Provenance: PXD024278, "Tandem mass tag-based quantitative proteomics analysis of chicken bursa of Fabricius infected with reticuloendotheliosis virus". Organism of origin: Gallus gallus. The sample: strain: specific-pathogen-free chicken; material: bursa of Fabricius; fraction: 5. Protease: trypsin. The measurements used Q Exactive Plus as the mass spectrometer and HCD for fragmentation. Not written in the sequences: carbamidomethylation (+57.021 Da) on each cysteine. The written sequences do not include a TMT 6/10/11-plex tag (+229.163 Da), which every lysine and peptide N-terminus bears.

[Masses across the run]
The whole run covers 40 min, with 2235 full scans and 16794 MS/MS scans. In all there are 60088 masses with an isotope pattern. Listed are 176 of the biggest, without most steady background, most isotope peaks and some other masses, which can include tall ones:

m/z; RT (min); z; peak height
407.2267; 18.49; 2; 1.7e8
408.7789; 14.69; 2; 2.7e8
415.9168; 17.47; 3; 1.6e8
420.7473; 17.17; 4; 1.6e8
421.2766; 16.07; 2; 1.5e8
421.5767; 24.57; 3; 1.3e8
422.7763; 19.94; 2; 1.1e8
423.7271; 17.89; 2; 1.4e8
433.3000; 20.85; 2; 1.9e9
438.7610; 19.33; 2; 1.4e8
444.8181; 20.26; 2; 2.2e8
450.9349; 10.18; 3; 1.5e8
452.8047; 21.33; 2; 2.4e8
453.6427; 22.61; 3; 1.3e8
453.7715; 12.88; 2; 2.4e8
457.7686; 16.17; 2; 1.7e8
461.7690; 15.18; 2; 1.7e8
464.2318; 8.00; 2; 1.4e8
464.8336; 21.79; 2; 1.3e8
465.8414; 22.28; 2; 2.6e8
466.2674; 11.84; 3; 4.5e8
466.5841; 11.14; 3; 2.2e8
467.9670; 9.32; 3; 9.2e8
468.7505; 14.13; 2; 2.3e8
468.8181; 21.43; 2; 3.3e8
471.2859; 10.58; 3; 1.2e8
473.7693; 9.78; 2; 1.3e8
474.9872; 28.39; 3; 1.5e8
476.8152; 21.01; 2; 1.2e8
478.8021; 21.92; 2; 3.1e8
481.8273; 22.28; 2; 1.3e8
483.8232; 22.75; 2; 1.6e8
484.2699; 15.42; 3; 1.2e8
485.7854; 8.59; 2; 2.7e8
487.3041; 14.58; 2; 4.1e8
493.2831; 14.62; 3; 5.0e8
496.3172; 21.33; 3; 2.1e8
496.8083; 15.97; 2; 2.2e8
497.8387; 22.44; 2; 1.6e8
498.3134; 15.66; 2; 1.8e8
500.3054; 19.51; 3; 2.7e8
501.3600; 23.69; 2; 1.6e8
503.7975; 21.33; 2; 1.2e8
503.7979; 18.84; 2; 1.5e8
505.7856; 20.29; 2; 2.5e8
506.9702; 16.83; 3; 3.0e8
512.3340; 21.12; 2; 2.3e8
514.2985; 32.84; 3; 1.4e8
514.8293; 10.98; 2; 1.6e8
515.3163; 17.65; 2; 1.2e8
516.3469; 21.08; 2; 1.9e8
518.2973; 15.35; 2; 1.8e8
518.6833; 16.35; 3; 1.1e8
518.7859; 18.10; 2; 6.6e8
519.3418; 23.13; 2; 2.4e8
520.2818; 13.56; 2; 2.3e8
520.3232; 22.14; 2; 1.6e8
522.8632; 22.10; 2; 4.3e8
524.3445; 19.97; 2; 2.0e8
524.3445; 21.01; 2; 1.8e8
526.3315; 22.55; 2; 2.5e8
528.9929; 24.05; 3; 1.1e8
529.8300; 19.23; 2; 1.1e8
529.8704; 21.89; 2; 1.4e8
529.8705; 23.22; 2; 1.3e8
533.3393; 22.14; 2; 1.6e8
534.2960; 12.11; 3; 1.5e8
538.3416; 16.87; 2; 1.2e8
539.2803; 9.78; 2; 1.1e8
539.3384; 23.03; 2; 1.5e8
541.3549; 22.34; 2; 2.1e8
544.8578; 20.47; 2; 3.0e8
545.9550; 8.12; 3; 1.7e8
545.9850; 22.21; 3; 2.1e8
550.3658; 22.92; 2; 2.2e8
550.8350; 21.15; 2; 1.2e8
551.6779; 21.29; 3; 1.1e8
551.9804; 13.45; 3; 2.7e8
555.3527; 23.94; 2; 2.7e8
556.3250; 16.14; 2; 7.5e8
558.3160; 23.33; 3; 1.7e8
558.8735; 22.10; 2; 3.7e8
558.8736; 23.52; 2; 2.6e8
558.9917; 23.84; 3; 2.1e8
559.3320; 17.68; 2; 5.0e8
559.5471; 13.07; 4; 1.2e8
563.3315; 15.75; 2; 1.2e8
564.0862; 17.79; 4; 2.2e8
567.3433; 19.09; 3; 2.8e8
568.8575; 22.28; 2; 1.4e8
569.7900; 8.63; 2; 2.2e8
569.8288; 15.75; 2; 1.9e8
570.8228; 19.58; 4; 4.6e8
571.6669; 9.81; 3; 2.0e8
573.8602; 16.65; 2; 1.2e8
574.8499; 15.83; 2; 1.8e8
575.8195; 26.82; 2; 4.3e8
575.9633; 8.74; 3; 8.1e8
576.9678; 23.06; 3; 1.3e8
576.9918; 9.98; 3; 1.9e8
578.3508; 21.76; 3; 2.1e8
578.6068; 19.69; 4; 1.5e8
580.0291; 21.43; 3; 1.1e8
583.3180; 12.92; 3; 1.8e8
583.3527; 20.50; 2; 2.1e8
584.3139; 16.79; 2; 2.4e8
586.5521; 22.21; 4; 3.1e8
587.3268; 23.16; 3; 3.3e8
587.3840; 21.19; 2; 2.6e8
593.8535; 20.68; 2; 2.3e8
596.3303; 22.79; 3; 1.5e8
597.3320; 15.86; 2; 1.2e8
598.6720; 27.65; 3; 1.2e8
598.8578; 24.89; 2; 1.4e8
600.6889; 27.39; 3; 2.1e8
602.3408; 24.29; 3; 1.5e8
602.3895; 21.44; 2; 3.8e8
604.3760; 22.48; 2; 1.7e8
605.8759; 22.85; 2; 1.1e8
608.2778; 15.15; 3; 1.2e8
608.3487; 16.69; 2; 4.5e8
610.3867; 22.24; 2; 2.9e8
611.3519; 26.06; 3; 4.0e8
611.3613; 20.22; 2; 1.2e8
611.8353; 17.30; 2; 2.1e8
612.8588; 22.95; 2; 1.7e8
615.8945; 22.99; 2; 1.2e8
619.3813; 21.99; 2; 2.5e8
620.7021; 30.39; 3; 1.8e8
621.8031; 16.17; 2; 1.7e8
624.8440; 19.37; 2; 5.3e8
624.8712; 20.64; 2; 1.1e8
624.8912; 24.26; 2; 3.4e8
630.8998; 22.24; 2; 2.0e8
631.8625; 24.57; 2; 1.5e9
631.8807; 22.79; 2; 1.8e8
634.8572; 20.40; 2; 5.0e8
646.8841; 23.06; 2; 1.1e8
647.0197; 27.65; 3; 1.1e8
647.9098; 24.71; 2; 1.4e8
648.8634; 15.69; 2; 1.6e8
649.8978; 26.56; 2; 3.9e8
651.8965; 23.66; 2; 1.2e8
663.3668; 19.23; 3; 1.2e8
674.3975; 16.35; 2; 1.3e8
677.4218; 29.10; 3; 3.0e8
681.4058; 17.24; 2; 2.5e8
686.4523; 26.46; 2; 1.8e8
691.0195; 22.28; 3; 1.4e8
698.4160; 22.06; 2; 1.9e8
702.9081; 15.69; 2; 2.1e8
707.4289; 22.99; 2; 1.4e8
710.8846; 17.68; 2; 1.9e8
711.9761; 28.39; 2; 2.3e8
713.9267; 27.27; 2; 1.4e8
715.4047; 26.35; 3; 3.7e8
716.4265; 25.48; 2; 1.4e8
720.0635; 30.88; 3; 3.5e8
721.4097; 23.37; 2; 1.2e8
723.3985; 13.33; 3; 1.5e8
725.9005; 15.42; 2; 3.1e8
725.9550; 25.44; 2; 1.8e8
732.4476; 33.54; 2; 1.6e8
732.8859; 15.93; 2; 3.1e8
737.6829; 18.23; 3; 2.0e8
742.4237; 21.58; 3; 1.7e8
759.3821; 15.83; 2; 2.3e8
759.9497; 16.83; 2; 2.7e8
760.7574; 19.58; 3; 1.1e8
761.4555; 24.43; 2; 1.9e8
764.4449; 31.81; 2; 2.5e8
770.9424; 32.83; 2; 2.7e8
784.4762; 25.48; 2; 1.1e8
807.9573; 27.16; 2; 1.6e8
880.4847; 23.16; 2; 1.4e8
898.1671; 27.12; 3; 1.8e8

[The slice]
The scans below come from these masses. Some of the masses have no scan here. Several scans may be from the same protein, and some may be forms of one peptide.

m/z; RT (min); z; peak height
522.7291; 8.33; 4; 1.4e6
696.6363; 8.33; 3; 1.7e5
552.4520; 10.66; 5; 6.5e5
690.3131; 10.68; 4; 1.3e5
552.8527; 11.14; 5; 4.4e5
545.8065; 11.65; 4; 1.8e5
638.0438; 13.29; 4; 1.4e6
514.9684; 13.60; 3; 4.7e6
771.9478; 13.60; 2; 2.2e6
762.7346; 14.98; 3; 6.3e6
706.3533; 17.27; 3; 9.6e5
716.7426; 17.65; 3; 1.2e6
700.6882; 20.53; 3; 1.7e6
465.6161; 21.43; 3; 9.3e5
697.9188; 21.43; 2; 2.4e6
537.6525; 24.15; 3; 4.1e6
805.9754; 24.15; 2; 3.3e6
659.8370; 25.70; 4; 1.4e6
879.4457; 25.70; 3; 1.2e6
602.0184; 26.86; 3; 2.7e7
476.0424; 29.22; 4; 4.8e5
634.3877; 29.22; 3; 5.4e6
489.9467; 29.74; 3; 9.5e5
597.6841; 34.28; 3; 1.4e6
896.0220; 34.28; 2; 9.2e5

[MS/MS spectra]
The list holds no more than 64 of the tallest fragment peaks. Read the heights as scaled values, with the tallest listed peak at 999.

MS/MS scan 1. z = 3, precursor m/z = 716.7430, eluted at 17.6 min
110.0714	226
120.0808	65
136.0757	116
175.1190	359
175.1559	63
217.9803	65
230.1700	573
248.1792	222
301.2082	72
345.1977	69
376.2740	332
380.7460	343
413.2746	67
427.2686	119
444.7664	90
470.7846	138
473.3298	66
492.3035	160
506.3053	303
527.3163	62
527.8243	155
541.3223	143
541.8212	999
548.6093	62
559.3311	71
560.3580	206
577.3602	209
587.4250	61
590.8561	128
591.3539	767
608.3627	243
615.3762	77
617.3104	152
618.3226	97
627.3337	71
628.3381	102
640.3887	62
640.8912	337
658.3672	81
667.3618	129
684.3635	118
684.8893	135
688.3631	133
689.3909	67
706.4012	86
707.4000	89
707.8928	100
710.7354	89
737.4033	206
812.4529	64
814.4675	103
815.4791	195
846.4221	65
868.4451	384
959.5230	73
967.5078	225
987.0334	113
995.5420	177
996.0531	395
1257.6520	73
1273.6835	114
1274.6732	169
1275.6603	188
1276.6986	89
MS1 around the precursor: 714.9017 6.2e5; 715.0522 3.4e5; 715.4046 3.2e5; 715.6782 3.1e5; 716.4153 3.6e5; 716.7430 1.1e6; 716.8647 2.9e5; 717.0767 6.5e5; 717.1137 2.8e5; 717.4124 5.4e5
Annotated peaks:
376.2740  y1+ +K
608.3627  y3+ +TM
737.4033  y4+ +E
868.4451  y5+ +M
967.5078  y6+ +V
587.4250  b1+ +K
427.2686  b3++ +HE
470.7846  b4++ +S
506.3053  b5++ +A
541.8212  b6++ +A
591.3539  b7++ +V
640.8912  b8++ +V
706.4012  b9++ +M
812.4529  b11-H2O++
710.7354  precursor-H2O+++
110.0714  Imm-H
230.1700  cleaved tag
Putative IDs:
- KHESAAVVMETMK (0.99)

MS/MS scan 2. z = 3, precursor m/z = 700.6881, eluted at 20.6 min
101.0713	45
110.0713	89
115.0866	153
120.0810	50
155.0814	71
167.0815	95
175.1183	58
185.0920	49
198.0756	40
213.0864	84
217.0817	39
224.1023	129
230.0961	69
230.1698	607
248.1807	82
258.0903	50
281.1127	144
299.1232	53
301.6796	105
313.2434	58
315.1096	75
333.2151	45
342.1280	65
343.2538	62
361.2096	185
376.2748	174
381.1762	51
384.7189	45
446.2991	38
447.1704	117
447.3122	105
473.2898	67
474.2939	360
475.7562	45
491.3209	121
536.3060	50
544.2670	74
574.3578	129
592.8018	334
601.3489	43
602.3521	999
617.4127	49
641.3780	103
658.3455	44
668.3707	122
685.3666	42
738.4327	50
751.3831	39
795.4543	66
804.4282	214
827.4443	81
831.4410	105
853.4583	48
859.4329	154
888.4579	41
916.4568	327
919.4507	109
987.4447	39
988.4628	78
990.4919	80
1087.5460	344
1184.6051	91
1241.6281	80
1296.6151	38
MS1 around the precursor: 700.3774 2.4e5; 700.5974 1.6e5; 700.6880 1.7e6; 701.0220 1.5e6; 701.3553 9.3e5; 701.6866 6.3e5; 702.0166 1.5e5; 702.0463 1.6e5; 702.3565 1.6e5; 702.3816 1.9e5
Annotated peaks:
447.1704  y4+
804.4282  y5+ +K
919.4507  y6+ +D
990.4919  y7+ +A
1087.5460  y8+ +P
1184.6051  y9+ +P
592.8018  y9++
1241.6281  y10+ +G
361.2096  b1+ +M
474.2939  b2+ +L
602.3521  b3+ +Q
859.4329  b5+ +PC
916.4568  b6+ +G
1296.6151  b10+
827.4443  b11++ +K
217.0817  y2-H2O+
333.2151  a1+
446.2991  a2+
574.3578  a3+
831.4410  a5+
888.4579  a6+
155.0814  int(GP)
185.0920  int(PD-CO)
213.0864  int(PD)
230.0961  int(PC-CO)
258.0903  int(PC)
315.1096  int(PCG)
342.1280  int(PDE)
381.1762  int(PPAD)
473.2898  int(DK)
641.3780  int(PADK)
685.3666  int(DKPD)
738.4327  int(PPADK)
853.4583  int(PADKPD)
101.0713  Imm-Q
230.1698  cleaved tag
Putative IDs:
- MLQPCGPPADKPDES (0.99)

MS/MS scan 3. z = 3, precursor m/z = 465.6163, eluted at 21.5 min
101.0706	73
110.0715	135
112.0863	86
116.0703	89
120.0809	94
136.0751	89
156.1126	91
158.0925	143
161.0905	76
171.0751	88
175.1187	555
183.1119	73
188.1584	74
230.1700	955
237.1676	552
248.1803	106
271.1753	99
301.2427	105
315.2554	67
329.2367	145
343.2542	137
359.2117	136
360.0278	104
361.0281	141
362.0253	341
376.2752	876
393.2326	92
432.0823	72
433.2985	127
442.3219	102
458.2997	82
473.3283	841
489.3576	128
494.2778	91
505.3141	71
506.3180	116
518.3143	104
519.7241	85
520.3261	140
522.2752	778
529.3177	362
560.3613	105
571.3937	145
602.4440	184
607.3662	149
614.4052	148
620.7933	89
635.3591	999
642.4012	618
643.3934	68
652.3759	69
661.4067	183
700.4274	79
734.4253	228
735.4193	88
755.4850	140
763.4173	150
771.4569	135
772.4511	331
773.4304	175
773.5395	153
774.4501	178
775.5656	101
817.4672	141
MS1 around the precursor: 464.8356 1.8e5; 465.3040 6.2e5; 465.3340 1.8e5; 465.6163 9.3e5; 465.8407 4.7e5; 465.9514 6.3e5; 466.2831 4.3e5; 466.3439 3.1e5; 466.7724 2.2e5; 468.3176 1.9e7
Annotated peaks:
376.2752  y1+ +K
473.3283  y2+ +P
237.1676  y2++
560.3613  y3+ +S
661.4067  y4+ +T
393.2326  b1+ +Y
522.2752  b2+ +E
635.3591  b3+ +L
734.4253  b4+ +V
643.3934  y4-H2O+
817.4672  b5-H2O+
494.2778  a2+
607.3662  a3+
136.0751  Imm-Y
230.1700  cleaved tag
Putative IDs:
- YELVTSPK (0.99)

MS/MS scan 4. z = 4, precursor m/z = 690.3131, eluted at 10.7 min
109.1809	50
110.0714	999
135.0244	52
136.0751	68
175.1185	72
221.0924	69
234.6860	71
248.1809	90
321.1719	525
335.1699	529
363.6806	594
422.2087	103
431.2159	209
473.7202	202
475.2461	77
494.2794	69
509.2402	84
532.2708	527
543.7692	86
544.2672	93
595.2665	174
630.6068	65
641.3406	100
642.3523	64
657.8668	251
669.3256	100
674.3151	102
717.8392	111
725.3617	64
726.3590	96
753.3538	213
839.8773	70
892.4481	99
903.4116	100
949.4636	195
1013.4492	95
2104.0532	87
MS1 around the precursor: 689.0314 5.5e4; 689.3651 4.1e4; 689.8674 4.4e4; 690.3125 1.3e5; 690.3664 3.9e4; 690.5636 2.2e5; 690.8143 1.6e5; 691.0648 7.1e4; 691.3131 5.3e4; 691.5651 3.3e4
Annotated peaks:
175.1185  y1+ +R
475.2461  b3+ +GMG
532.2708  b4+ +G
669.3256  b5+ +H
335.1699  b5++
726.3590  b6+ +G
363.6806  b6++
473.7202  b8++ +YG
509.2402  b9++ +A
595.2665  b11++ +GD
494.2794  y4-CH4SO+
892.4481  y8-CH4SO+
641.3406  a5+
674.3151  precursor-CH4SO++++
221.0924  int(GY)
110.0714  Imm-H
136.0751  Imm-Y
Putative IDs:
- GMGGHGYGAGDAGSGFHGGGHFVHM[Oxidation]R (0.90)

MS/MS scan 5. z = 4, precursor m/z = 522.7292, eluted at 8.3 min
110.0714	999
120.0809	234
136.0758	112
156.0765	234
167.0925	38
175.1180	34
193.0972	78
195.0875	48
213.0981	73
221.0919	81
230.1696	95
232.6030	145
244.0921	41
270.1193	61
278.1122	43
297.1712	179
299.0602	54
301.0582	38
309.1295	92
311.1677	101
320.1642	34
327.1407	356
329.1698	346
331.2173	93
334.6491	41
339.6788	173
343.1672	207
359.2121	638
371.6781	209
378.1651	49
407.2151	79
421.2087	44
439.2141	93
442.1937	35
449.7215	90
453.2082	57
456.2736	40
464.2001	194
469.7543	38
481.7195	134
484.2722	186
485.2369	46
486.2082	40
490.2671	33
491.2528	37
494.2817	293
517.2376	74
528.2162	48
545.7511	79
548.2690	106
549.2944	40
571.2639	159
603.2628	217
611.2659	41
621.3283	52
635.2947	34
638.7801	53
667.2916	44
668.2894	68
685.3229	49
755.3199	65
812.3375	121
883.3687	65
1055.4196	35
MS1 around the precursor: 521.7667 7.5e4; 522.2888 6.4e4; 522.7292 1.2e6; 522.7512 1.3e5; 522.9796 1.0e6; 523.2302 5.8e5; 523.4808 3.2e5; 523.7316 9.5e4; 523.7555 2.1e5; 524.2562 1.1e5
Annotated peaks:
156.0765  y1+ +H
213.0981  y2+ +G
270.1193  y3+ +G
327.1407  y4+ +G
464.2001  y5+ +H
232.6030  y5++
611.2659  y6+ +F
668.2894  y7+ +G
334.6491  y7++
755.3199  y8+ +S
378.1651  y8++
812.3375  y9+ +G
883.3687  y10+ +A
442.1937  y10++
1055.4196  y12+ +GD
528.2162  y12++
491.2528  b3+ +GM[Oxidation]G
548.2690  b4+ +G
685.3229  b5+ +H
343.1672  b5++
371.6781  b6++ +G
453.2082  b7++ +Y
481.7195  b8++ +G
517.2376  b9++ +A
545.7511  b10++ +G
603.2628  b11++ +D
638.7801  b12++ +A
667.2916  b13++ +G
195.0875  y2-H2O+
309.1295  y4-H2O+
484.2722  b4-CH4SO+
621.3283  b5-CH4SO+
193.0972  int(GY-CO)
221.0919  int(GY)
244.0921  int(AGD)
278.1122  int(GYG)
110.0714  Imm-H
120.0809  Imm-F
136.0758  Imm-Y
230.1696  cleaved tag
Putative IDs:
- GM[Oxidation]GGHGYGAGDAGSGFHGGGH (0.99)

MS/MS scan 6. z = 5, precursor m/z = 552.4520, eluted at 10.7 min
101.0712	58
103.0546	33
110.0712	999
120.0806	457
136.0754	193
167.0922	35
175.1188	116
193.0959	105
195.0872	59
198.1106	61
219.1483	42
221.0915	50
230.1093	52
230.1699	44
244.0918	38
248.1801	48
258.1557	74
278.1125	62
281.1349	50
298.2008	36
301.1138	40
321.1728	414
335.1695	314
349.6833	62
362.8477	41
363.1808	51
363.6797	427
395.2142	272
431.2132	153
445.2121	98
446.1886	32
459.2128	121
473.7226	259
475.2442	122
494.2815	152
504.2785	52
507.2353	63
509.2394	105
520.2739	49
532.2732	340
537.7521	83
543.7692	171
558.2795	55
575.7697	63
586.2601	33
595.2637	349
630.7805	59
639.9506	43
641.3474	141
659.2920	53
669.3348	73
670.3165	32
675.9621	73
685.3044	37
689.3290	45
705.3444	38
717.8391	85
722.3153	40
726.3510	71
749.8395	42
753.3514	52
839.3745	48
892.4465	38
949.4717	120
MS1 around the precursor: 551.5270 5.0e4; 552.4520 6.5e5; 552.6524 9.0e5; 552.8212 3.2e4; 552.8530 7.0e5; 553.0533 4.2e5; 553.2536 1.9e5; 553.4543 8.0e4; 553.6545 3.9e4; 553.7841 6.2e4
The same neutral mass as scan 4, at another charge and at about the same time. Recurring here: that scan's b5+, b5++, b6+, b6++, b8++, b9++, b11++ and y1+.
Annotated peaks:
175.1188  y1+ +R
459.2128  y3+ +HM[Oxidation]
230.1093  y3++
558.2795  y4+ +V
705.3444  y5+ +F
507.2353  y9++
575.7697  y10++ +H
749.8395  y14++
532.2732  b4+
669.3348  b5+ +H
335.1695  b5++
726.3510  b6+ +G
363.6797  b6++
445.2121  b7++ +Y
473.7226  b8++ +G
509.2394  b9++ +A
537.7521  b10++ +G
595.2637  b11++ +D
630.7805  b12++ +A
659.2920  b13++ +G
685.3044  b21+++
258.1557  y2-CH4SO+
395.2142  y3-CH4SO+
198.1106  y3-CH4SO++
494.2815  y4-CH4SO+
641.3474  y5-CH4SO+
892.4465  y8-CH4SO+
949.4717  y9-CH4SO+
543.7692  y10-CH4SO++
717.8391  y14-CH4SO++
586.2601  b11-H2O++
722.3153  b15-H2O++
504.2785  a4+
167.0922  int(GH-CO)
193.0959  int(GY-CO)
195.0872  int(GH)
221.0915  int(GY)
244.0918  int(AGD)
278.1125  int(GYG)
301.1138  int(GAGD)
110.0712  Imm-H
120.0806  Imm-F
136.0754  Imm-Y
230.1699  cleaved tag
Putative IDs:
- GMGGHGYGAGDAGSGFHGGGHFVHM[Oxidation]R (0.99)

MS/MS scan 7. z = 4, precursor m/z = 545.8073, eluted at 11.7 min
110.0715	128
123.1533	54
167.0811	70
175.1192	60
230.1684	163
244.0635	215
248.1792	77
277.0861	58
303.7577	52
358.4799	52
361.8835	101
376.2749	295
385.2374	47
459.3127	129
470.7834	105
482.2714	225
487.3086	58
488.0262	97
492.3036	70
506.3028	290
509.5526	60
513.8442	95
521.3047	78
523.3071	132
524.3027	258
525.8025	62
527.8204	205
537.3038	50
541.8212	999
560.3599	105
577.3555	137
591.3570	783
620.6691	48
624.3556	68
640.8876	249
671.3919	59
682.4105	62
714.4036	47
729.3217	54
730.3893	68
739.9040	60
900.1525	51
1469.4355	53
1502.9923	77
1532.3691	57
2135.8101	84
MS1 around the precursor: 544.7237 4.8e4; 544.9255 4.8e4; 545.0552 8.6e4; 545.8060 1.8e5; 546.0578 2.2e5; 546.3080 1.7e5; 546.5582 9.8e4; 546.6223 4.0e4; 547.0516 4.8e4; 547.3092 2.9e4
Compared with scan 1, the neutral mass is about 31.99 Da heavier. Shared peaks include that scan's b4++, b5++, b6++, b7++, b8++ and y1+.
Annotated peaks:
376.2749  y1+ +K
523.3071  y2+ +M[Oxidation]
624.3556  y3+ +T
470.7834  b4++
506.3028  b5++ +A
541.8212  b6++ +A
591.3570  b7++ +V
640.8876  b8++ +V
714.4036  b9++ +M[Oxidation]
459.3127  y2-CH4SO+
560.3599  y3-CH4SO+
277.0861  int(M[Oxidation]E)
110.0715  Imm-H
230.1684  cleaved tag
Putative IDs:
- KHESAAVVM[Oxidation]ETM[Oxidation]K (0.99)

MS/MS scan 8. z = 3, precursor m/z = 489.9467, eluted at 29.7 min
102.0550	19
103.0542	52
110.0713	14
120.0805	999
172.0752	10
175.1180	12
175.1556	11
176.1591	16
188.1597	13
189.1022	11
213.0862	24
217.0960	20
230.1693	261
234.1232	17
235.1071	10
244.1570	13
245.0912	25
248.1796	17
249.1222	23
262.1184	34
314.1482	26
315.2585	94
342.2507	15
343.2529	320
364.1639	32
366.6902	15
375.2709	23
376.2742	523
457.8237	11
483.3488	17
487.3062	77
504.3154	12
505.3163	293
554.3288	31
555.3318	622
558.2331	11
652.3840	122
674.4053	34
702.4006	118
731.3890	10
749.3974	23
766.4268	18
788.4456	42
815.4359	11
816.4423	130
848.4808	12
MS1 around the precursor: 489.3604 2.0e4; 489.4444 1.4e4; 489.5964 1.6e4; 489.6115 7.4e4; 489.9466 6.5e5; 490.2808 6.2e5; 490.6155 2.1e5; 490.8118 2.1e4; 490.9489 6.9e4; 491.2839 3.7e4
Annotated peaks:
376.2742  y1+ +K
505.3163  y2+ +E
652.3840  y3+ +F
766.4268  y4+ +N
343.2529  b1+ +L
555.3318  b3+ +PD
702.4006  b4+ +F
816.4423  b5+ +N
487.3062  y2-H2O+
244.1570  y2-H2O++
749.3974  y4-NH3+
315.2585  a1+
674.4053  a4+
788.4456  a5+
213.0862  int(PD)
234.1232  int(FN-CO)
262.1184  int(FN)
102.0550  Imm-E
120.0805  Imm-F
230.1693  cleaved tag
Putative IDs:
- LPDFNFEK (0.99)

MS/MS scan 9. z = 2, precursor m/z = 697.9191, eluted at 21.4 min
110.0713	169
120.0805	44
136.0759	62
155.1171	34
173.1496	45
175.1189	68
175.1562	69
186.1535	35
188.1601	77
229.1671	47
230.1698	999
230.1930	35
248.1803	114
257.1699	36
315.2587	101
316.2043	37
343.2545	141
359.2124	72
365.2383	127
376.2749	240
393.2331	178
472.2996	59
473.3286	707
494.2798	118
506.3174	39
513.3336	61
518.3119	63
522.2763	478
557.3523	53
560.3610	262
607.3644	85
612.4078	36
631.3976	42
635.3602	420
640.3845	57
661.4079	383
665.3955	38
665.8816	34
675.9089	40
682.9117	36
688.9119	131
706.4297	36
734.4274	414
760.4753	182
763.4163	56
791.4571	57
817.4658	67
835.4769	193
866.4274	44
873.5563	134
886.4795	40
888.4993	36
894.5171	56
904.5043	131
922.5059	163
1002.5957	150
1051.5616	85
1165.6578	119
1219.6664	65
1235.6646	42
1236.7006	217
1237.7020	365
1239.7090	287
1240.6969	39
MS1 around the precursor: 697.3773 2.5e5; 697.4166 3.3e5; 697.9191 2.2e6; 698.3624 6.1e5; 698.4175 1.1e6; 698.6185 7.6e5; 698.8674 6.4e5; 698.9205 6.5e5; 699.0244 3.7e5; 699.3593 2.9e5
The same neutral mass as scan 3, at another charge and at about the same time. Shared peaks include that scan's b1+, b2+, b3+, b4+, y1+, y2+, y3+ and y4+.
Annotated peaks:
376.2749  y1+ +K
473.3286  y2+ +P
560.3610  y3+ +S
661.4079  y4+ +T
760.4753  y5+ +V
873.5563  y6+ +L
1002.5957  y7+ +E
393.2331  b1+ +Y
522.2763  b2+ +E
635.3602  b3+ +L
734.4274  b4+ +V
835.4769  b5+ +T
922.5059  b6+ +S
817.4658  b5-H2O+
904.5043  b6-H2O+
365.2383  a1+
494.2798  a2+
607.3644  a3+
706.4297  a4+
894.5171  a6+
688.9119  precursor-H2O++
136.0759  Imm-Y
230.1698  cleaved tag
Putative IDs:
- YELVTSPK (0.99)

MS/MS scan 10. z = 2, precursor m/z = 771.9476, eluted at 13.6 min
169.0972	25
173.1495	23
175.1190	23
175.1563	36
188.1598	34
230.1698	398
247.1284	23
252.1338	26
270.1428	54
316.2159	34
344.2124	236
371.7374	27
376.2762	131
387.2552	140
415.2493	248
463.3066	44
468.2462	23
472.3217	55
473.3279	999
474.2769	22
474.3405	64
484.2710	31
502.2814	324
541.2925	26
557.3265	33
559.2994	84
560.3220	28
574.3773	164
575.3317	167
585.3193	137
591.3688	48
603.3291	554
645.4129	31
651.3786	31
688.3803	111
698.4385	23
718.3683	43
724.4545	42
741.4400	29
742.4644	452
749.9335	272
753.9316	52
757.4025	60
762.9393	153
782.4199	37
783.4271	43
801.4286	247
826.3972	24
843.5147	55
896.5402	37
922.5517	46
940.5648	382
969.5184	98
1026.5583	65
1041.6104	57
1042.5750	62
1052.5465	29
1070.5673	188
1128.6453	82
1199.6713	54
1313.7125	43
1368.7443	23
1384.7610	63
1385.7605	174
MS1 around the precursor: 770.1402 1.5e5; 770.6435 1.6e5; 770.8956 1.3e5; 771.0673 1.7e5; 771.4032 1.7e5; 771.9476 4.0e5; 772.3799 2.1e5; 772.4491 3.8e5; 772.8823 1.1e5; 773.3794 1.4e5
Annotated peaks:
376.2762  y1+ +K
473.3279  y2+ +P
574.3773  y3+ +T
645.4129  y4+ +A
742.4644  y5+ +P
371.7374  y5++
843.5147  y6+ +T
940.5648  y7+ +P
1041.6104  y8+ +T
1128.6453  y9+ +S
1199.6713  y10+ +A
344.2124  b1+ +N
415.2493  b2+ +A
502.2814  b3+ +S
603.3291  b4+ +T
801.4286  b6+ +PT
969.5184  b8+ +PA
1070.5673  b9+ +T
724.4545  y5-H2O+
922.5517  y7-H2O+
484.2710  b3-H2O+
585.3193  b4-H2O+
1052.5465  b9-H2O+
316.2159  a1+
387.2552  a2+
575.3317  a4+
1042.5750  a9+
762.9393  precursor-H2O++
169.0972  int(PA)
252.1338  int(TPA-H2O)
270.1428  int(TPA)
468.2462  int(PTPAT)
230.1698  cleaved tag
Putative IDs:
- NASTPTPATPK (0.99)

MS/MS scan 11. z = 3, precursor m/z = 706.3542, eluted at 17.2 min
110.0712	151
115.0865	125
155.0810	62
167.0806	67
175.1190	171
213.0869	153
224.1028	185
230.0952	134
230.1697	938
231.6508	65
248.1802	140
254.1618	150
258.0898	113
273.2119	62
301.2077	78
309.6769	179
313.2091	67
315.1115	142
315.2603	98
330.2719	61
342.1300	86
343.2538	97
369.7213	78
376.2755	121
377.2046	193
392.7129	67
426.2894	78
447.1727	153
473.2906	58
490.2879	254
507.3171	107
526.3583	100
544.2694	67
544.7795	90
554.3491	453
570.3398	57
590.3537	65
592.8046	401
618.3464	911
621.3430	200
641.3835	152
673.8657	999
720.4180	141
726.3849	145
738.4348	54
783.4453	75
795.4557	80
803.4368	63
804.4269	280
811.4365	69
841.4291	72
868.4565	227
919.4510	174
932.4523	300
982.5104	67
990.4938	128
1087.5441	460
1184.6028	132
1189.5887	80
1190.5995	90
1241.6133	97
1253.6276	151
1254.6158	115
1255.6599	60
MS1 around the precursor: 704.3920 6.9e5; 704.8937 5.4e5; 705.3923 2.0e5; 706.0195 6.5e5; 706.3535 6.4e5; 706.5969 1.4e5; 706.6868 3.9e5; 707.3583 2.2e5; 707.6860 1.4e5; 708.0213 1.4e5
Annotated peaks:
447.1727  y4+
804.4269  y5+ +K
919.4510  y6+ +D
990.4938  y7+ +A
1087.5441  y8+ +P
544.2694  y8++
1184.6028  y9+ +P
592.8046  y9++
1241.6133  y10+ +G
377.2046  b1+ +M[Oxidation]
490.2879  b2+ +L
618.3464  b3+ +Q
932.4523  b6+ +PCG
426.2894  b2-CH4SO+
554.3491  b3-CH4SO+
811.4365  b5-CH4SO+
868.4565  b6-CH4SO+
590.3537  a3+
315.1115  int(PCG)
342.1300  int(PDE)
570.3398  int(DKP)
641.3835  int(PADK)
738.4348  int(PPADK)
230.1697  cleaved tag
Putative IDs:
- M[Oxidation]LQPCGPPADKPDES via the M+1 peak (0.99)

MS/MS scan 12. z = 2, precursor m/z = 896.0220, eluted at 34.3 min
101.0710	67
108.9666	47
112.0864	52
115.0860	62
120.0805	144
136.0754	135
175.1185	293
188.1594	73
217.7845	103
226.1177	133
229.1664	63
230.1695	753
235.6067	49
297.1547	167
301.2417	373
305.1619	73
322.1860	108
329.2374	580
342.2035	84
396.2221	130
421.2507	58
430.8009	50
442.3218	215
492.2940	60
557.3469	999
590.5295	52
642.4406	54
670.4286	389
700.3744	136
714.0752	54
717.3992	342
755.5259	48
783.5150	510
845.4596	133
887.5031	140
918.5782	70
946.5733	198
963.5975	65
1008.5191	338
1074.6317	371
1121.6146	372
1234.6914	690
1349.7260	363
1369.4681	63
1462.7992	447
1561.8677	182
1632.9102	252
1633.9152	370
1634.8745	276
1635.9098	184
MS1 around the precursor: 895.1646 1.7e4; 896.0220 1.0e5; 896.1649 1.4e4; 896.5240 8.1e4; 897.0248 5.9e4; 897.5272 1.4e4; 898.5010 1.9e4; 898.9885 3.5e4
Annotated peaks:
175.1185  y1+ +R
322.1860  y2+ +F
421.2507  y3+ +V
492.2940  y4+ +A
717.3992  y6+ +PQ
845.4596  y7+ +Q
1008.5191  y8+ +Y
1121.6146  y9+ +I
1234.6914  y10+ +I
1349.7260  y11+ +D
1462.7992  y12+ +L
329.2374  b1+ +V
442.3218  b2+ +L
557.3469  b3+ +D
670.4286  b4+ +I
783.5150  b5+ +I
946.5733  b6+ +Y
1074.6317  b7+ +Q
305.1619  y2-NH3+
700.3744  y6-NH3+
301.2417  a1+
642.4406  a4+
918.5782  a6+
887.5031  precursor-NH3++
226.1177  int(QP)
297.1547  int(PQA)
342.2035  int(LDI)
396.2221  int(PQAV)
101.0710  Imm-Q
112.0864  Imm-R-NH3
120.0805  Imm-F
136.0754  Imm-Y
230.1695  cleaved tag
Putative IDs:
- VLDIIYQPQAVFR (0.99)

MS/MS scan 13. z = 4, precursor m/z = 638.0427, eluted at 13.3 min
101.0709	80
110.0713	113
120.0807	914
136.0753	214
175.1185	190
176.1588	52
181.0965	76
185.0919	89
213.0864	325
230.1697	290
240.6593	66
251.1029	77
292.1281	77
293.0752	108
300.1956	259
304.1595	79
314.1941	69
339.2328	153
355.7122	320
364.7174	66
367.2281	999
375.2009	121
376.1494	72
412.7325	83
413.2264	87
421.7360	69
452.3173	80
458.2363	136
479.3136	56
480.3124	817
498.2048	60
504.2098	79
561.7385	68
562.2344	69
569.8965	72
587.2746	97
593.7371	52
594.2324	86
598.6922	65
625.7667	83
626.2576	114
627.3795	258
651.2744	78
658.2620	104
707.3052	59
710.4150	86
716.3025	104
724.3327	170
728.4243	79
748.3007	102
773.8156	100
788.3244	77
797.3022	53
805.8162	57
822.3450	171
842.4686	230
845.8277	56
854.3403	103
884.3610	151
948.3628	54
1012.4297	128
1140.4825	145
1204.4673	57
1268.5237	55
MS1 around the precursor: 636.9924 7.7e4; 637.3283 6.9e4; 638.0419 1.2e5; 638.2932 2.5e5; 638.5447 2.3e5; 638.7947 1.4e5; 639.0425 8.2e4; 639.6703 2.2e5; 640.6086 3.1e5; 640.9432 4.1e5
Annotated peaks:
175.1185  y1+ +R
304.1595  y2+ +E
375.2009  y3+ +A
651.2744  y5+ +EM[Oxidation]
788.3244  y6+ +H
948.3628  y7+ +C
1204.4673  y9+ +QQ
748.3007  y11++ +YQ
805.8162  y12++ +D
854.3403  y13++ +P
569.8965  y13+++
367.2281  b1+ +H
480.3124  b2+ +L
240.6593  b2++
627.3795  b3+ +F
314.1941  b3++
728.4243  b4+ +T
364.7174  b4++
842.4686  b5+ +N
421.7360  b5++
458.2363  y4-CH4SO+
587.2746  y5-CH4SO+
724.3327  y6-CH4SO+
884.3610  y7-CH4SO+
1140.4825  y9-CH4SO+
593.7371  y9-H2O++
594.2324  y9-NH3++
658.2620  y10-NH3++
716.3025  y11-CH4SO++
773.8156  y12-CH4SO++
797.3022  y12-NH3++
822.3450  y13-CH4SO++
845.8277  y13-NH3++
710.4150  b4-H2O+
355.7122  b4-H2O++
412.7325  b5-H2O++
413.2264  b5-NH3++
339.2328  a1+
452.3173  a2+
185.0919  int(PD-CO)
213.0864  int(PD)
292.1281  int(YQ)
376.1494  int(PDY)
504.2098  int(PDYQ)
101.0709  Imm-Q
110.0713  Imm-H
120.0807  Imm-F
136.0753  Imm-Y
230.1697  cleaved tag
Putative IDs:
- HLFTNPDYQQQCHEM[Oxidation]AER (0.99)

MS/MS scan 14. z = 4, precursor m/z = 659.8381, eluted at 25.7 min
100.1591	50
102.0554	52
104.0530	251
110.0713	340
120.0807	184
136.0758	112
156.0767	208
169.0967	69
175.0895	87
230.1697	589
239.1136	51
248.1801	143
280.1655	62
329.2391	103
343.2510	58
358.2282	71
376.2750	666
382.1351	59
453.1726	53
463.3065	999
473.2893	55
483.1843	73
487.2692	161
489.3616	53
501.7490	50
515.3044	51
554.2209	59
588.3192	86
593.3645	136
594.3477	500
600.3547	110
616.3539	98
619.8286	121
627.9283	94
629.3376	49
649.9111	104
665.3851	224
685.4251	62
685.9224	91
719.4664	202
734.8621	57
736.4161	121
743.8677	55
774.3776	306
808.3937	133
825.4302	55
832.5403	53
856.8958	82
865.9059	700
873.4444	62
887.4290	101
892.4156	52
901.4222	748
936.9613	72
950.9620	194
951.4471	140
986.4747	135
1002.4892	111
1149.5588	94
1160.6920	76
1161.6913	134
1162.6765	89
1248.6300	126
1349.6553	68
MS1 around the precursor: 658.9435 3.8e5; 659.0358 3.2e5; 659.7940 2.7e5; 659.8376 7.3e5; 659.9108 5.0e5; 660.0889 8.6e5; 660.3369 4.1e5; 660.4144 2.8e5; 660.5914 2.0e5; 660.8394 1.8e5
Annotated peaks:
376.2750  y1+ +K
463.3065  y2+ +S
594.3477  y3+ +M
665.3851  y4+ +A
736.4161  y5+ +A
588.3192  b4+
774.3776  b6+ +AD
873.4444  b7+ +V
1002.4892  b8+ +E
1149.5588  b9+ +F
1248.6300  b10+ +V
1349.6553  b11+ +T
743.8677  b12++ +H
808.3937  b13++ +E
865.9059  b14++ +D
901.4222  b15++ +A
950.9620  b16++ +V
986.4747  b17++ +A
734.8621  b12-H2O++
856.8958  b14-H2O++
892.4156  b15-H2O++
239.1136  int(TH)
382.1351  int(HED)
453.1726  int(HEDA)
483.1843  int(THED)
102.0554  Imm-E
104.0530  Imm-M
110.0713  Imm-H
120.0807  Imm-F
230.1697  cleaved tag
Putative IDs:
- ATGEADVEFVTHEDAVAAMSK (0.99)

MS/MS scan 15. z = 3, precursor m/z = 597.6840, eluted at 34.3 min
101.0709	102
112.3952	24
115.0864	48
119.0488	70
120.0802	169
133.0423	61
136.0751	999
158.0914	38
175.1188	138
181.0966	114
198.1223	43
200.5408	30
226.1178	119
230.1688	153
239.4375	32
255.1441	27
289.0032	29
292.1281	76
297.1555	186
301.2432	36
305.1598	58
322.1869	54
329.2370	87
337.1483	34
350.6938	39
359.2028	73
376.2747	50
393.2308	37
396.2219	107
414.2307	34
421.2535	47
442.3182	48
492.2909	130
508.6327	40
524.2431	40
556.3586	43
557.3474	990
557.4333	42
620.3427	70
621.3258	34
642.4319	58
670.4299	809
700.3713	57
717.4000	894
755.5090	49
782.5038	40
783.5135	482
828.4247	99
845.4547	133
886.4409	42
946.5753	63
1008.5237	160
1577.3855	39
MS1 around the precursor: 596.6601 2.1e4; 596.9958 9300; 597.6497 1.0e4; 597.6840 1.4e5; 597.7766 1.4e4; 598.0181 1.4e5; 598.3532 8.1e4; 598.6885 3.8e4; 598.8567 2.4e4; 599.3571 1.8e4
Same neutral mass as scan 12, at another charge and at about the same time. Shared peaks include scan 12's b6+, y1+, y2+, y3+, y4+, y6+, y7+ and y8+.
Annotated peaks:
175.1188  y1+ +R
322.1869  y2+ +F
421.2535  y3+ +V
492.2909  y4+ +A
620.3427  y5+ +Q
717.4000  y6+ +P
359.2028  y6++
845.4547  y7+ +Q
1008.5237  y8+ +Y
329.2370  b1+ +V
442.3182  b2+ +L
557.3474  b3+ +D
670.4299  b4+ +I
783.5135  b5+ +I
946.5753  b6+ +Y
158.0914  y1-NH3+
305.1598  y2-NH3+
700.3713  y6-NH3+
350.6938  y6-NH3++
828.4247  y7-NH3+
301.2432  a1+
642.4319  a4+
198.1223  int(QP-CO)
226.1178  int(QP)
292.1281  int(YQ)
297.1555  int(PQA)
396.2219  int(PQAV)
101.0709  Imm-Q
120.0802  Imm-F
136.0751  Imm-Y
230.1688  cleaved tag
Putative IDs:
- VLDIIYQPQAVFR (0.99)

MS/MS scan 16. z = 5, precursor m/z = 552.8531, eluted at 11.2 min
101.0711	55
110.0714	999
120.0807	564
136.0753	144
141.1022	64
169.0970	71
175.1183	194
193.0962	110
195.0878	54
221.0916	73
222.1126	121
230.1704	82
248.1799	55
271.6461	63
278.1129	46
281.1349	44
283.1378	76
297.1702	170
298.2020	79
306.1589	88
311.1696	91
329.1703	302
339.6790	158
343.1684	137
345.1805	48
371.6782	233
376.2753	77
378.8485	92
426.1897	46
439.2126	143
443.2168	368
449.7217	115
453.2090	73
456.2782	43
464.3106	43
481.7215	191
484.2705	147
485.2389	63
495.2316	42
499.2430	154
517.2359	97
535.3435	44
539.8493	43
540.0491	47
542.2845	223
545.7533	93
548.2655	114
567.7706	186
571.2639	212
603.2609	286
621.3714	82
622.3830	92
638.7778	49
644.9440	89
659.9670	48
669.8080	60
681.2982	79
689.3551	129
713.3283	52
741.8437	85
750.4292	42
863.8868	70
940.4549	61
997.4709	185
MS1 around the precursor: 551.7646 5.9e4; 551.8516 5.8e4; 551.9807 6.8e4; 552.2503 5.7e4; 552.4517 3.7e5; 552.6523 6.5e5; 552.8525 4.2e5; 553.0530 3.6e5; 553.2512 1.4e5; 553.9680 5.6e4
Annotated peaks:
175.1183  y1+ +R
306.1589  y2+ +M
443.2168  y3+ +H
222.1126  y3++
542.2845  y4+ +V
271.6461  y4++
689.3551  y5+ +F
345.1805  y5++
940.4549  y8+ +GGH
997.4709  y9+ +G
499.2430  y9++
567.7706  y10++ +H
378.8485  y10+++
669.8080  y12++ +GF
713.3283  y13++ +S
741.8437  y14++ +G
548.2655  b4+
343.1684  b5++ +H
371.6782  b6++ +G
453.2090  b7++ +Y
481.7215  b8++ +G
517.2359  b9++ +A
545.7533  b10++ +G
603.2609  b11++ +D
638.7778  b12++ +A
644.9440  b20+++
426.1897  y3-NH3+
484.2705  b4-CH4SO+
193.0962  int(GY-CO)
195.0878  int(GH)
221.0916  int(GY)
278.1129  int(GYG)
110.0714  Imm-H
120.0807  Imm-F
136.0753  Imm-Y
230.1704  cleaved tag
Putative IDs:
- GM[Oxidation]GGHGYGAGDAGSGFHGGGHFVHMR via the M+2 peak (0.99)

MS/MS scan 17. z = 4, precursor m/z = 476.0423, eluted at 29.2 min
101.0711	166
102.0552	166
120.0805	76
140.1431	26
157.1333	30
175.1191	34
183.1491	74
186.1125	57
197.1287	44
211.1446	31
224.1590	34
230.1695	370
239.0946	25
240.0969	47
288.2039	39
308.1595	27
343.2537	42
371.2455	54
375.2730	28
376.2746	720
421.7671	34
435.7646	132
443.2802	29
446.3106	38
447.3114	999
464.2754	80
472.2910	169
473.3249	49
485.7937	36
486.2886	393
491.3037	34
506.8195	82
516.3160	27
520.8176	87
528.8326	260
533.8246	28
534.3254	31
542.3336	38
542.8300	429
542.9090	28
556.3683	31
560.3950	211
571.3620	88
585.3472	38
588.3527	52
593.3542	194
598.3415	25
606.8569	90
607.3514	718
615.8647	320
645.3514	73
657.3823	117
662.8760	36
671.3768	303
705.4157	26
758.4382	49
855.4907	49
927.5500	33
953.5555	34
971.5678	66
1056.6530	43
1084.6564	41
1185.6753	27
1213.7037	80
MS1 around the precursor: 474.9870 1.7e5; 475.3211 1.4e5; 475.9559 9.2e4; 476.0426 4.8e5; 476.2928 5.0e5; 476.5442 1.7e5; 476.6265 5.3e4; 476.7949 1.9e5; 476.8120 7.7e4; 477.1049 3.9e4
Annotated peaks:
376.2746  y1+ +K
447.3114  y2+ +A
224.1590  y2++
560.3950  y3+ +L
516.3160  y7++
343.2537  b1+ +I
371.2455  b4++ +RLE
435.7646  b5++ +E
971.5678  b6+ +T
486.2886  b6++
1084.6564  b7+ +I
542.8300  b7++
1213.7037  b8+ +E
607.3514  b8++
671.3768  b9++ +Q
953.5555  b6-H2O+
533.8246  b7-H2O++
598.3415  b8-H2O++
1056.6530  a7+
101.0711  Imm-Q
102.0552  Imm-E
230.1695  cleaved tag
534.3254  b7-H2O++ iso1
Putative IDs:
- IRLEETIEQLAK (0.50)
- IRLEETLEQLAK (0.50)

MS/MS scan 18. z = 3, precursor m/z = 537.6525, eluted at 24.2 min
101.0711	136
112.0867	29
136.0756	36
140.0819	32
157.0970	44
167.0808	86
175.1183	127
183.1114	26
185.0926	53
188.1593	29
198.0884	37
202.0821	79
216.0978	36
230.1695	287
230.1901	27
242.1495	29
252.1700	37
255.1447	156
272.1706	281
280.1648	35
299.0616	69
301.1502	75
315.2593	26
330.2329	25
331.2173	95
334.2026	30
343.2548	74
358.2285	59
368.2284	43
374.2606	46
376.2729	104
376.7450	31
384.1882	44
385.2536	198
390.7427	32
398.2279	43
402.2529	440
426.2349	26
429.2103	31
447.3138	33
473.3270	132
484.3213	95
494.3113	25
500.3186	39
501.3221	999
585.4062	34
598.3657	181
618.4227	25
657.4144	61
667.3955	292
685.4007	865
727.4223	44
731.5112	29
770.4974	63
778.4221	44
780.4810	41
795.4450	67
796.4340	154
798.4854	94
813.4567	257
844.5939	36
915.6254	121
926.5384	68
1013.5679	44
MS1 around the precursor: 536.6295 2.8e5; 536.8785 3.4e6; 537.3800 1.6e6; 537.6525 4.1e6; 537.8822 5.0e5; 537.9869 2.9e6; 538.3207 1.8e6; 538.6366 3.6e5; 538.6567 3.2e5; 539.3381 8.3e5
Annotated peaks:
175.1183  y1+ +R
272.1706  y2+ +P
385.2536  y3+ +L
484.3213  y4+ +V
813.4567  y7+ +QSN
331.2173  b1+ +T
402.2529  b2+ +A
501.3221  b3+ +V
598.3657  b4+ +P
685.4007  b5+ +S
798.4854  b6+ +L
926.5384  b7+ +Q
1013.5679  b8+ +S
255.1447  y2-NH3+
368.2284  y3-NH3+
334.2026  y6-H2O++
795.4450  y7-H2O+
796.4340  y7-NH3+
398.2279  y7-H2O++
667.3955  b5-H2O+
780.4810  b6-H2O+
374.2606  a2+
473.3270  a3+
657.4144  a5+
770.4974  a6+
157.0970  int(PS-CO)
167.0808  int(PS-H2O)
185.0926  int(PS)
198.0884  int(QS-H2O)
202.0821  int(SN)
216.0978  int(QS)
242.1495  int(LQ)
301.1502  int(SNV)
426.2349  int(PSLQ)
429.2103  int(QSNV)
101.0711  Imm-Q
112.0867  Imm-R-NH3
230.1695  cleaved tag
Putative IDs:
- TAVPSLQSNVLPR (0.99)

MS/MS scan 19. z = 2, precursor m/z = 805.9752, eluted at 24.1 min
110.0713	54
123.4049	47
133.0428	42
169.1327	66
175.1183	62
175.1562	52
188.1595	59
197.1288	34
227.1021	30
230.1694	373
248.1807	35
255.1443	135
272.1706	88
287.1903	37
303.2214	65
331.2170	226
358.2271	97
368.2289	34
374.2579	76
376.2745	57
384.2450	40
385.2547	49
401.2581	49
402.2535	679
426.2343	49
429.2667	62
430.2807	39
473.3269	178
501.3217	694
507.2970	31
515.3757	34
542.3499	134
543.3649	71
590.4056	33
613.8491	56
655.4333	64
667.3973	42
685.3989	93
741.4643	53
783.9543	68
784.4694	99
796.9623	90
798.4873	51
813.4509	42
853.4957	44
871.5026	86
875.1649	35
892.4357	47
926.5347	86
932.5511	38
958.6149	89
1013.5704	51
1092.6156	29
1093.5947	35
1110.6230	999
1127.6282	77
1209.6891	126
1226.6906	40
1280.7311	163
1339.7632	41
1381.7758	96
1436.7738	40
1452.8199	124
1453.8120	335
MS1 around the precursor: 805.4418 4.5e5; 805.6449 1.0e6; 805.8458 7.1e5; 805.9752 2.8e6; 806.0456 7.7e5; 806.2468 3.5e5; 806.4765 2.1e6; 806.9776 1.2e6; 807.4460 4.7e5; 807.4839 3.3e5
Same neutral mass as scan 18, in a different charge state and at about the same time. Recurring here: scan 18's b3+, b5+, b6+, b8+, y1+, y2+, y3+ and y7+.
Annotated peaks:
175.1183  y1+ +R
272.1706  y2+ +P
385.2547  y3+ +L
813.4509  y7+
1110.6230  y10+ +PSL
1209.6891  y11+ +V
1280.7311  y12+ +A
331.2170  b1+ +T
402.2535  b2+ +A
501.3217  b3+ +V
685.3989  b5+ +PS
798.4873  b6+ +L
1013.5704  b8+ +QS
1127.6282  b9+ +N
1226.6906  b10+ +V
1339.7632  b11+ +L
255.1443  y2-NH3+
368.2289  y3-NH3+
1092.6156  y10-H2O+
1093.5947  y10-NH3+
384.2450  b2-H2O+
667.3973  b5-H2O+
303.2214  a1+
374.2579  a2+
473.3269  a3+
796.9623  precursor-H2O++
169.1327  int(VP-CO)
197.1288  int(VP)
426.2343  int(PSLQ)
230.1694  cleaved tag
Putative IDs:
- TAVPSLQSNVLPR (0.99)

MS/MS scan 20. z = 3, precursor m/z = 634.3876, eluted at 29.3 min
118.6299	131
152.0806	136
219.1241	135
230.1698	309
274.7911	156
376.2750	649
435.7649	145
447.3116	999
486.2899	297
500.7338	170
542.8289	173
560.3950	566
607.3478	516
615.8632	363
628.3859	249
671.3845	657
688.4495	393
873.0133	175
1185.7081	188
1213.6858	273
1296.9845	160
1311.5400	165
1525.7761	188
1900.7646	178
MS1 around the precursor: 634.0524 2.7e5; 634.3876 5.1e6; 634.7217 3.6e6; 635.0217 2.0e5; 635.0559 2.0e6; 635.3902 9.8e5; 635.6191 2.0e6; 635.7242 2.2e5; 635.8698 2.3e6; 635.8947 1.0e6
Annotated peaks:
376.2750  y1+ +K
447.3116  y2+ +A
560.3950  y3+ +L
688.4495  y4+ +Q
435.7649  b5++
486.2899  b6++ +T
542.8289  b7++ +I
1213.6858  b8+ +E
607.3478  b8++
671.3845  b9++ +Q
1185.7081  a8+
628.3859  precursor-H2O+++
230.1698  cleaved tag
Putative IDs:
- IRLEETIEQLAK (0.50)
- IRLEETLEQLAK (0.50)

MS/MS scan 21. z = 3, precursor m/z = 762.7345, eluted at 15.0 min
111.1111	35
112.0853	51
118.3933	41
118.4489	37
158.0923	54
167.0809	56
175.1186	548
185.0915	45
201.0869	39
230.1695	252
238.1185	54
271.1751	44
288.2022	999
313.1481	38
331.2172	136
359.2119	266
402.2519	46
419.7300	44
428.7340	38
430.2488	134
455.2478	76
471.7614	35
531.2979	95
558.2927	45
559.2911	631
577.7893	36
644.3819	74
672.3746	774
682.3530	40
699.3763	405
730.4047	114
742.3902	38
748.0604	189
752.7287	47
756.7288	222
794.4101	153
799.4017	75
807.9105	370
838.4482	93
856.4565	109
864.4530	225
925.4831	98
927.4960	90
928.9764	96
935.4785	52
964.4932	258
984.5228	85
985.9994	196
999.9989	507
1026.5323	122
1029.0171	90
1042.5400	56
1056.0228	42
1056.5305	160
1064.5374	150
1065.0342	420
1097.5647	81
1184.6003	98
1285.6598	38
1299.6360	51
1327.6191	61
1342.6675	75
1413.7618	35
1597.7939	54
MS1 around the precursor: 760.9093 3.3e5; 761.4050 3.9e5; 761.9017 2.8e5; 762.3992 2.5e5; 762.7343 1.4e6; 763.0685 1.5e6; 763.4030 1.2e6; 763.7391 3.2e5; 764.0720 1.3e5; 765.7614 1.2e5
Annotated peaks:
175.1186  y1+ +R
288.2022  y2+ +I
699.3763  y6+
471.7614  y8++ +SR
807.9105  y16++
864.4530  y17++ +L
928.9764  y18++ +E
964.4932  y19++ +A
359.2119  b1+ +E
430.2488  b2+ +A
559.2911  b3+ +E
672.3746  b4+ +L
856.4565  b6+ +PS
927.4960  b7+ +A
984.5228  b8+ +G
794.4101  b14++
935.4785  b17++ +PGQ
999.9989  b18++ +E
1056.5305  b19++ +I
158.0923  y1-NH3+
271.1751  y2-NH3+
682.3530  y6-NH3+
419.7300  y7-NH3++
925.4831  y8-NH3+
1026.5323  y9-NH3+
1097.5647  y10-NH3+
1184.6003  y11-NH3+
1342.6675  y13-NH3+
1597.7939  y16-NH3+
799.4017  y16-NH3++
838.4482  b6-H2O+
331.2172  a1+
402.2519  a2+
531.2979  a3+
644.3819  a4+
756.7288  precursor-H2O+++
167.0809  int(PS-H2O)
185.0915  int(PS)
201.0869  int(AE)
313.1481  int(PSAG)
112.0853  Imm-R-NH3
230.1695  cleaved tag
Putative IDs:
- EAELPSAGTSATSRPGQEIR (0.99)

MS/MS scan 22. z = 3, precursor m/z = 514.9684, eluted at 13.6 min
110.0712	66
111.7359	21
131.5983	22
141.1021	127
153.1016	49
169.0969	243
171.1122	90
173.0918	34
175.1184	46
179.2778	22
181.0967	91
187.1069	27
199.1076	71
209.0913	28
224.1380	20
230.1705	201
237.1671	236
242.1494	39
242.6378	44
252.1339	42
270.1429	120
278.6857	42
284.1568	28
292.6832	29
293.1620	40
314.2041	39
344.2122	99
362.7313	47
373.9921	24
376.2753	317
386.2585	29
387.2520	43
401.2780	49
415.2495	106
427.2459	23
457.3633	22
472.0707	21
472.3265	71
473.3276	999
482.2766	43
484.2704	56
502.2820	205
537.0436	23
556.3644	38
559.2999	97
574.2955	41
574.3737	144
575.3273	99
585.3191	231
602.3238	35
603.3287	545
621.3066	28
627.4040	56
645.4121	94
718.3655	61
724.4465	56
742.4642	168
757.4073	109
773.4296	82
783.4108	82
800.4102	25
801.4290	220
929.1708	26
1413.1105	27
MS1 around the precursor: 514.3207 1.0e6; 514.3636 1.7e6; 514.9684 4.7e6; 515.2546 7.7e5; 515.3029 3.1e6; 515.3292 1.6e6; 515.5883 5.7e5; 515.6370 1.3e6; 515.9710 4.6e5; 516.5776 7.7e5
The same neutral mass as scan 10, in a different charge state and at about the same time. The peaks in common include scan 10's b3+, b4+, b6+, y1+, y2+, y3+, y4+ and y5+.
Annotated peaks:
376.2753  y1+ +K
473.3276  y2+ +P
237.1671  y2++
574.3737  y3+ +T
645.4121  y4+ +A
742.4642  y5+ +P
344.2122  b1+ +N
415.2495  b2+ +A
502.2820  b3+ +S
603.3287  b4+ +T
801.4290  b6+ +PT
556.3644  y3-H2O+
278.6857  y3-H2O++
627.4040  y4-H2O+
314.2041  y4-H2O++
362.7313  y5-H2O++
484.2704  b3-H2O+
585.3191  b4-H2O+
783.4108  b6-H2O+
387.2520  a2+
773.4296  a6+
141.1021  int(PA-CO)
169.0969  int(PA)
171.1122  int(TP-CO)
173.0918  int(AT)
181.0967  int(TP-H2O)
199.1076  int(TP)
252.1339  int(TPA-H2O)
270.1429  int(TPA)
230.1705  cleaved tag
Putative IDs:
- NASTPTPATPK (0.99)

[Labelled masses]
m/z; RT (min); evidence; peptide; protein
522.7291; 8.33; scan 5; GM[Oxidation]GGHGYGAGDAGSGFHGGGH; RRM domain-containing protein (Q5F3D2)
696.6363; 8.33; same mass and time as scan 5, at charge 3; GM[Oxidation]GGHGYGAGDAGSGFHGGGH; RRM domain-containing protein (Q5F3D2)
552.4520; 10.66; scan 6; GMGGHGYGAGDAGSGFHGGGHFVHM[Oxidation]R; RRM domain-containing protein (Q5F3D2)
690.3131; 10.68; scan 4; GMGGHGYGAGDAGSGFHGGGHFVHM[Oxidation]R; RRM domain-containing protein (Q5F3D2)
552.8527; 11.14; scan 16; GM[Oxidation]GGHGYGAGDAGSGFHGGGHFVHMR via the M+2 peak; RRM domain-containing protein (Q5F3D2)
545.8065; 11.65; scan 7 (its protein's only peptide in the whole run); KHESAAVVM[Oxidation]ETM[Oxidation]K; SCRN3 (rests on one peptide)
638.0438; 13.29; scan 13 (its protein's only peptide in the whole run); HLFTNPDYQQQCHEM[Oxidation]AER; SDE2 (rests on one peptide)
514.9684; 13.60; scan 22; NASTPTPATPK; LNPK
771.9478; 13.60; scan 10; NASTPTPATPK; LNPK
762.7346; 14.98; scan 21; EAELPSAGTSATSRPGQEIR; LNPK
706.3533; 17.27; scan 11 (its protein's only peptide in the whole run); M[Oxidation]LQPCGPPADKPDES via the M+1 peak; SF3B5 (rests on one peptide)
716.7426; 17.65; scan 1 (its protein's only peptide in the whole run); KHESAAVVMETMK; SCRN3 (rests on one peptide)
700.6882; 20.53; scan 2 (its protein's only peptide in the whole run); MLQPCGPPADKPDES; SF3B5 (rests on one peptide)
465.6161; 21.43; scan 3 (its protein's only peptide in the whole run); YELVTSPK; CYP20A1 (rests on one peptide)
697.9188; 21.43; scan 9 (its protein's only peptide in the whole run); YELVTSPK; CYP20A1 (rests on one peptide)
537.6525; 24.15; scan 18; TAVPSLQSNVLPR; LNPK
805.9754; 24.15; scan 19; TAVPSLQSNVLPR; LNPK
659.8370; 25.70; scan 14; ATGEADVEFVTHEDAVAAMSK; RRM domain-containing protein (Q5F3D2)
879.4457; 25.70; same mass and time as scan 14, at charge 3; ATGEADVEFVTHEDAVAAMSK; RRM domain-containing protein (Q5F3D2)
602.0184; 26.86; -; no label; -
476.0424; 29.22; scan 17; IRLEETIEQLAK (I or L uncertain); OSBP2
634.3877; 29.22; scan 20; IRLEETIEQLAK (I or L uncertain); OSBP2
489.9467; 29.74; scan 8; LPDFNFEK; LNPK
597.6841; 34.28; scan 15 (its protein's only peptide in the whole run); VLDIIYQPQAVFR; NLE1 (rests on one peptide)
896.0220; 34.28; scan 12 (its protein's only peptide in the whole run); VLDIIYQPQAVFR; NLE1 (rests on one peptide)

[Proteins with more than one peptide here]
- Scans 4, 5, 6, 14 and 16: 3 peptides of RRM domain-containing protein (RCJMB04_21b18, Q5F3D2). These scans cover residues 178-203 and 236-256 of its 342 residues.
- Scans 8, 10, 18, 19, 21 and 22: 4 peptides of Endoplasmic reticulum junction formation protein lunapark (LNPK, A0A8V0ZQ31). These scans cover residues 164-183, 191-201, 231-243 and 337-344 of its 436 residues.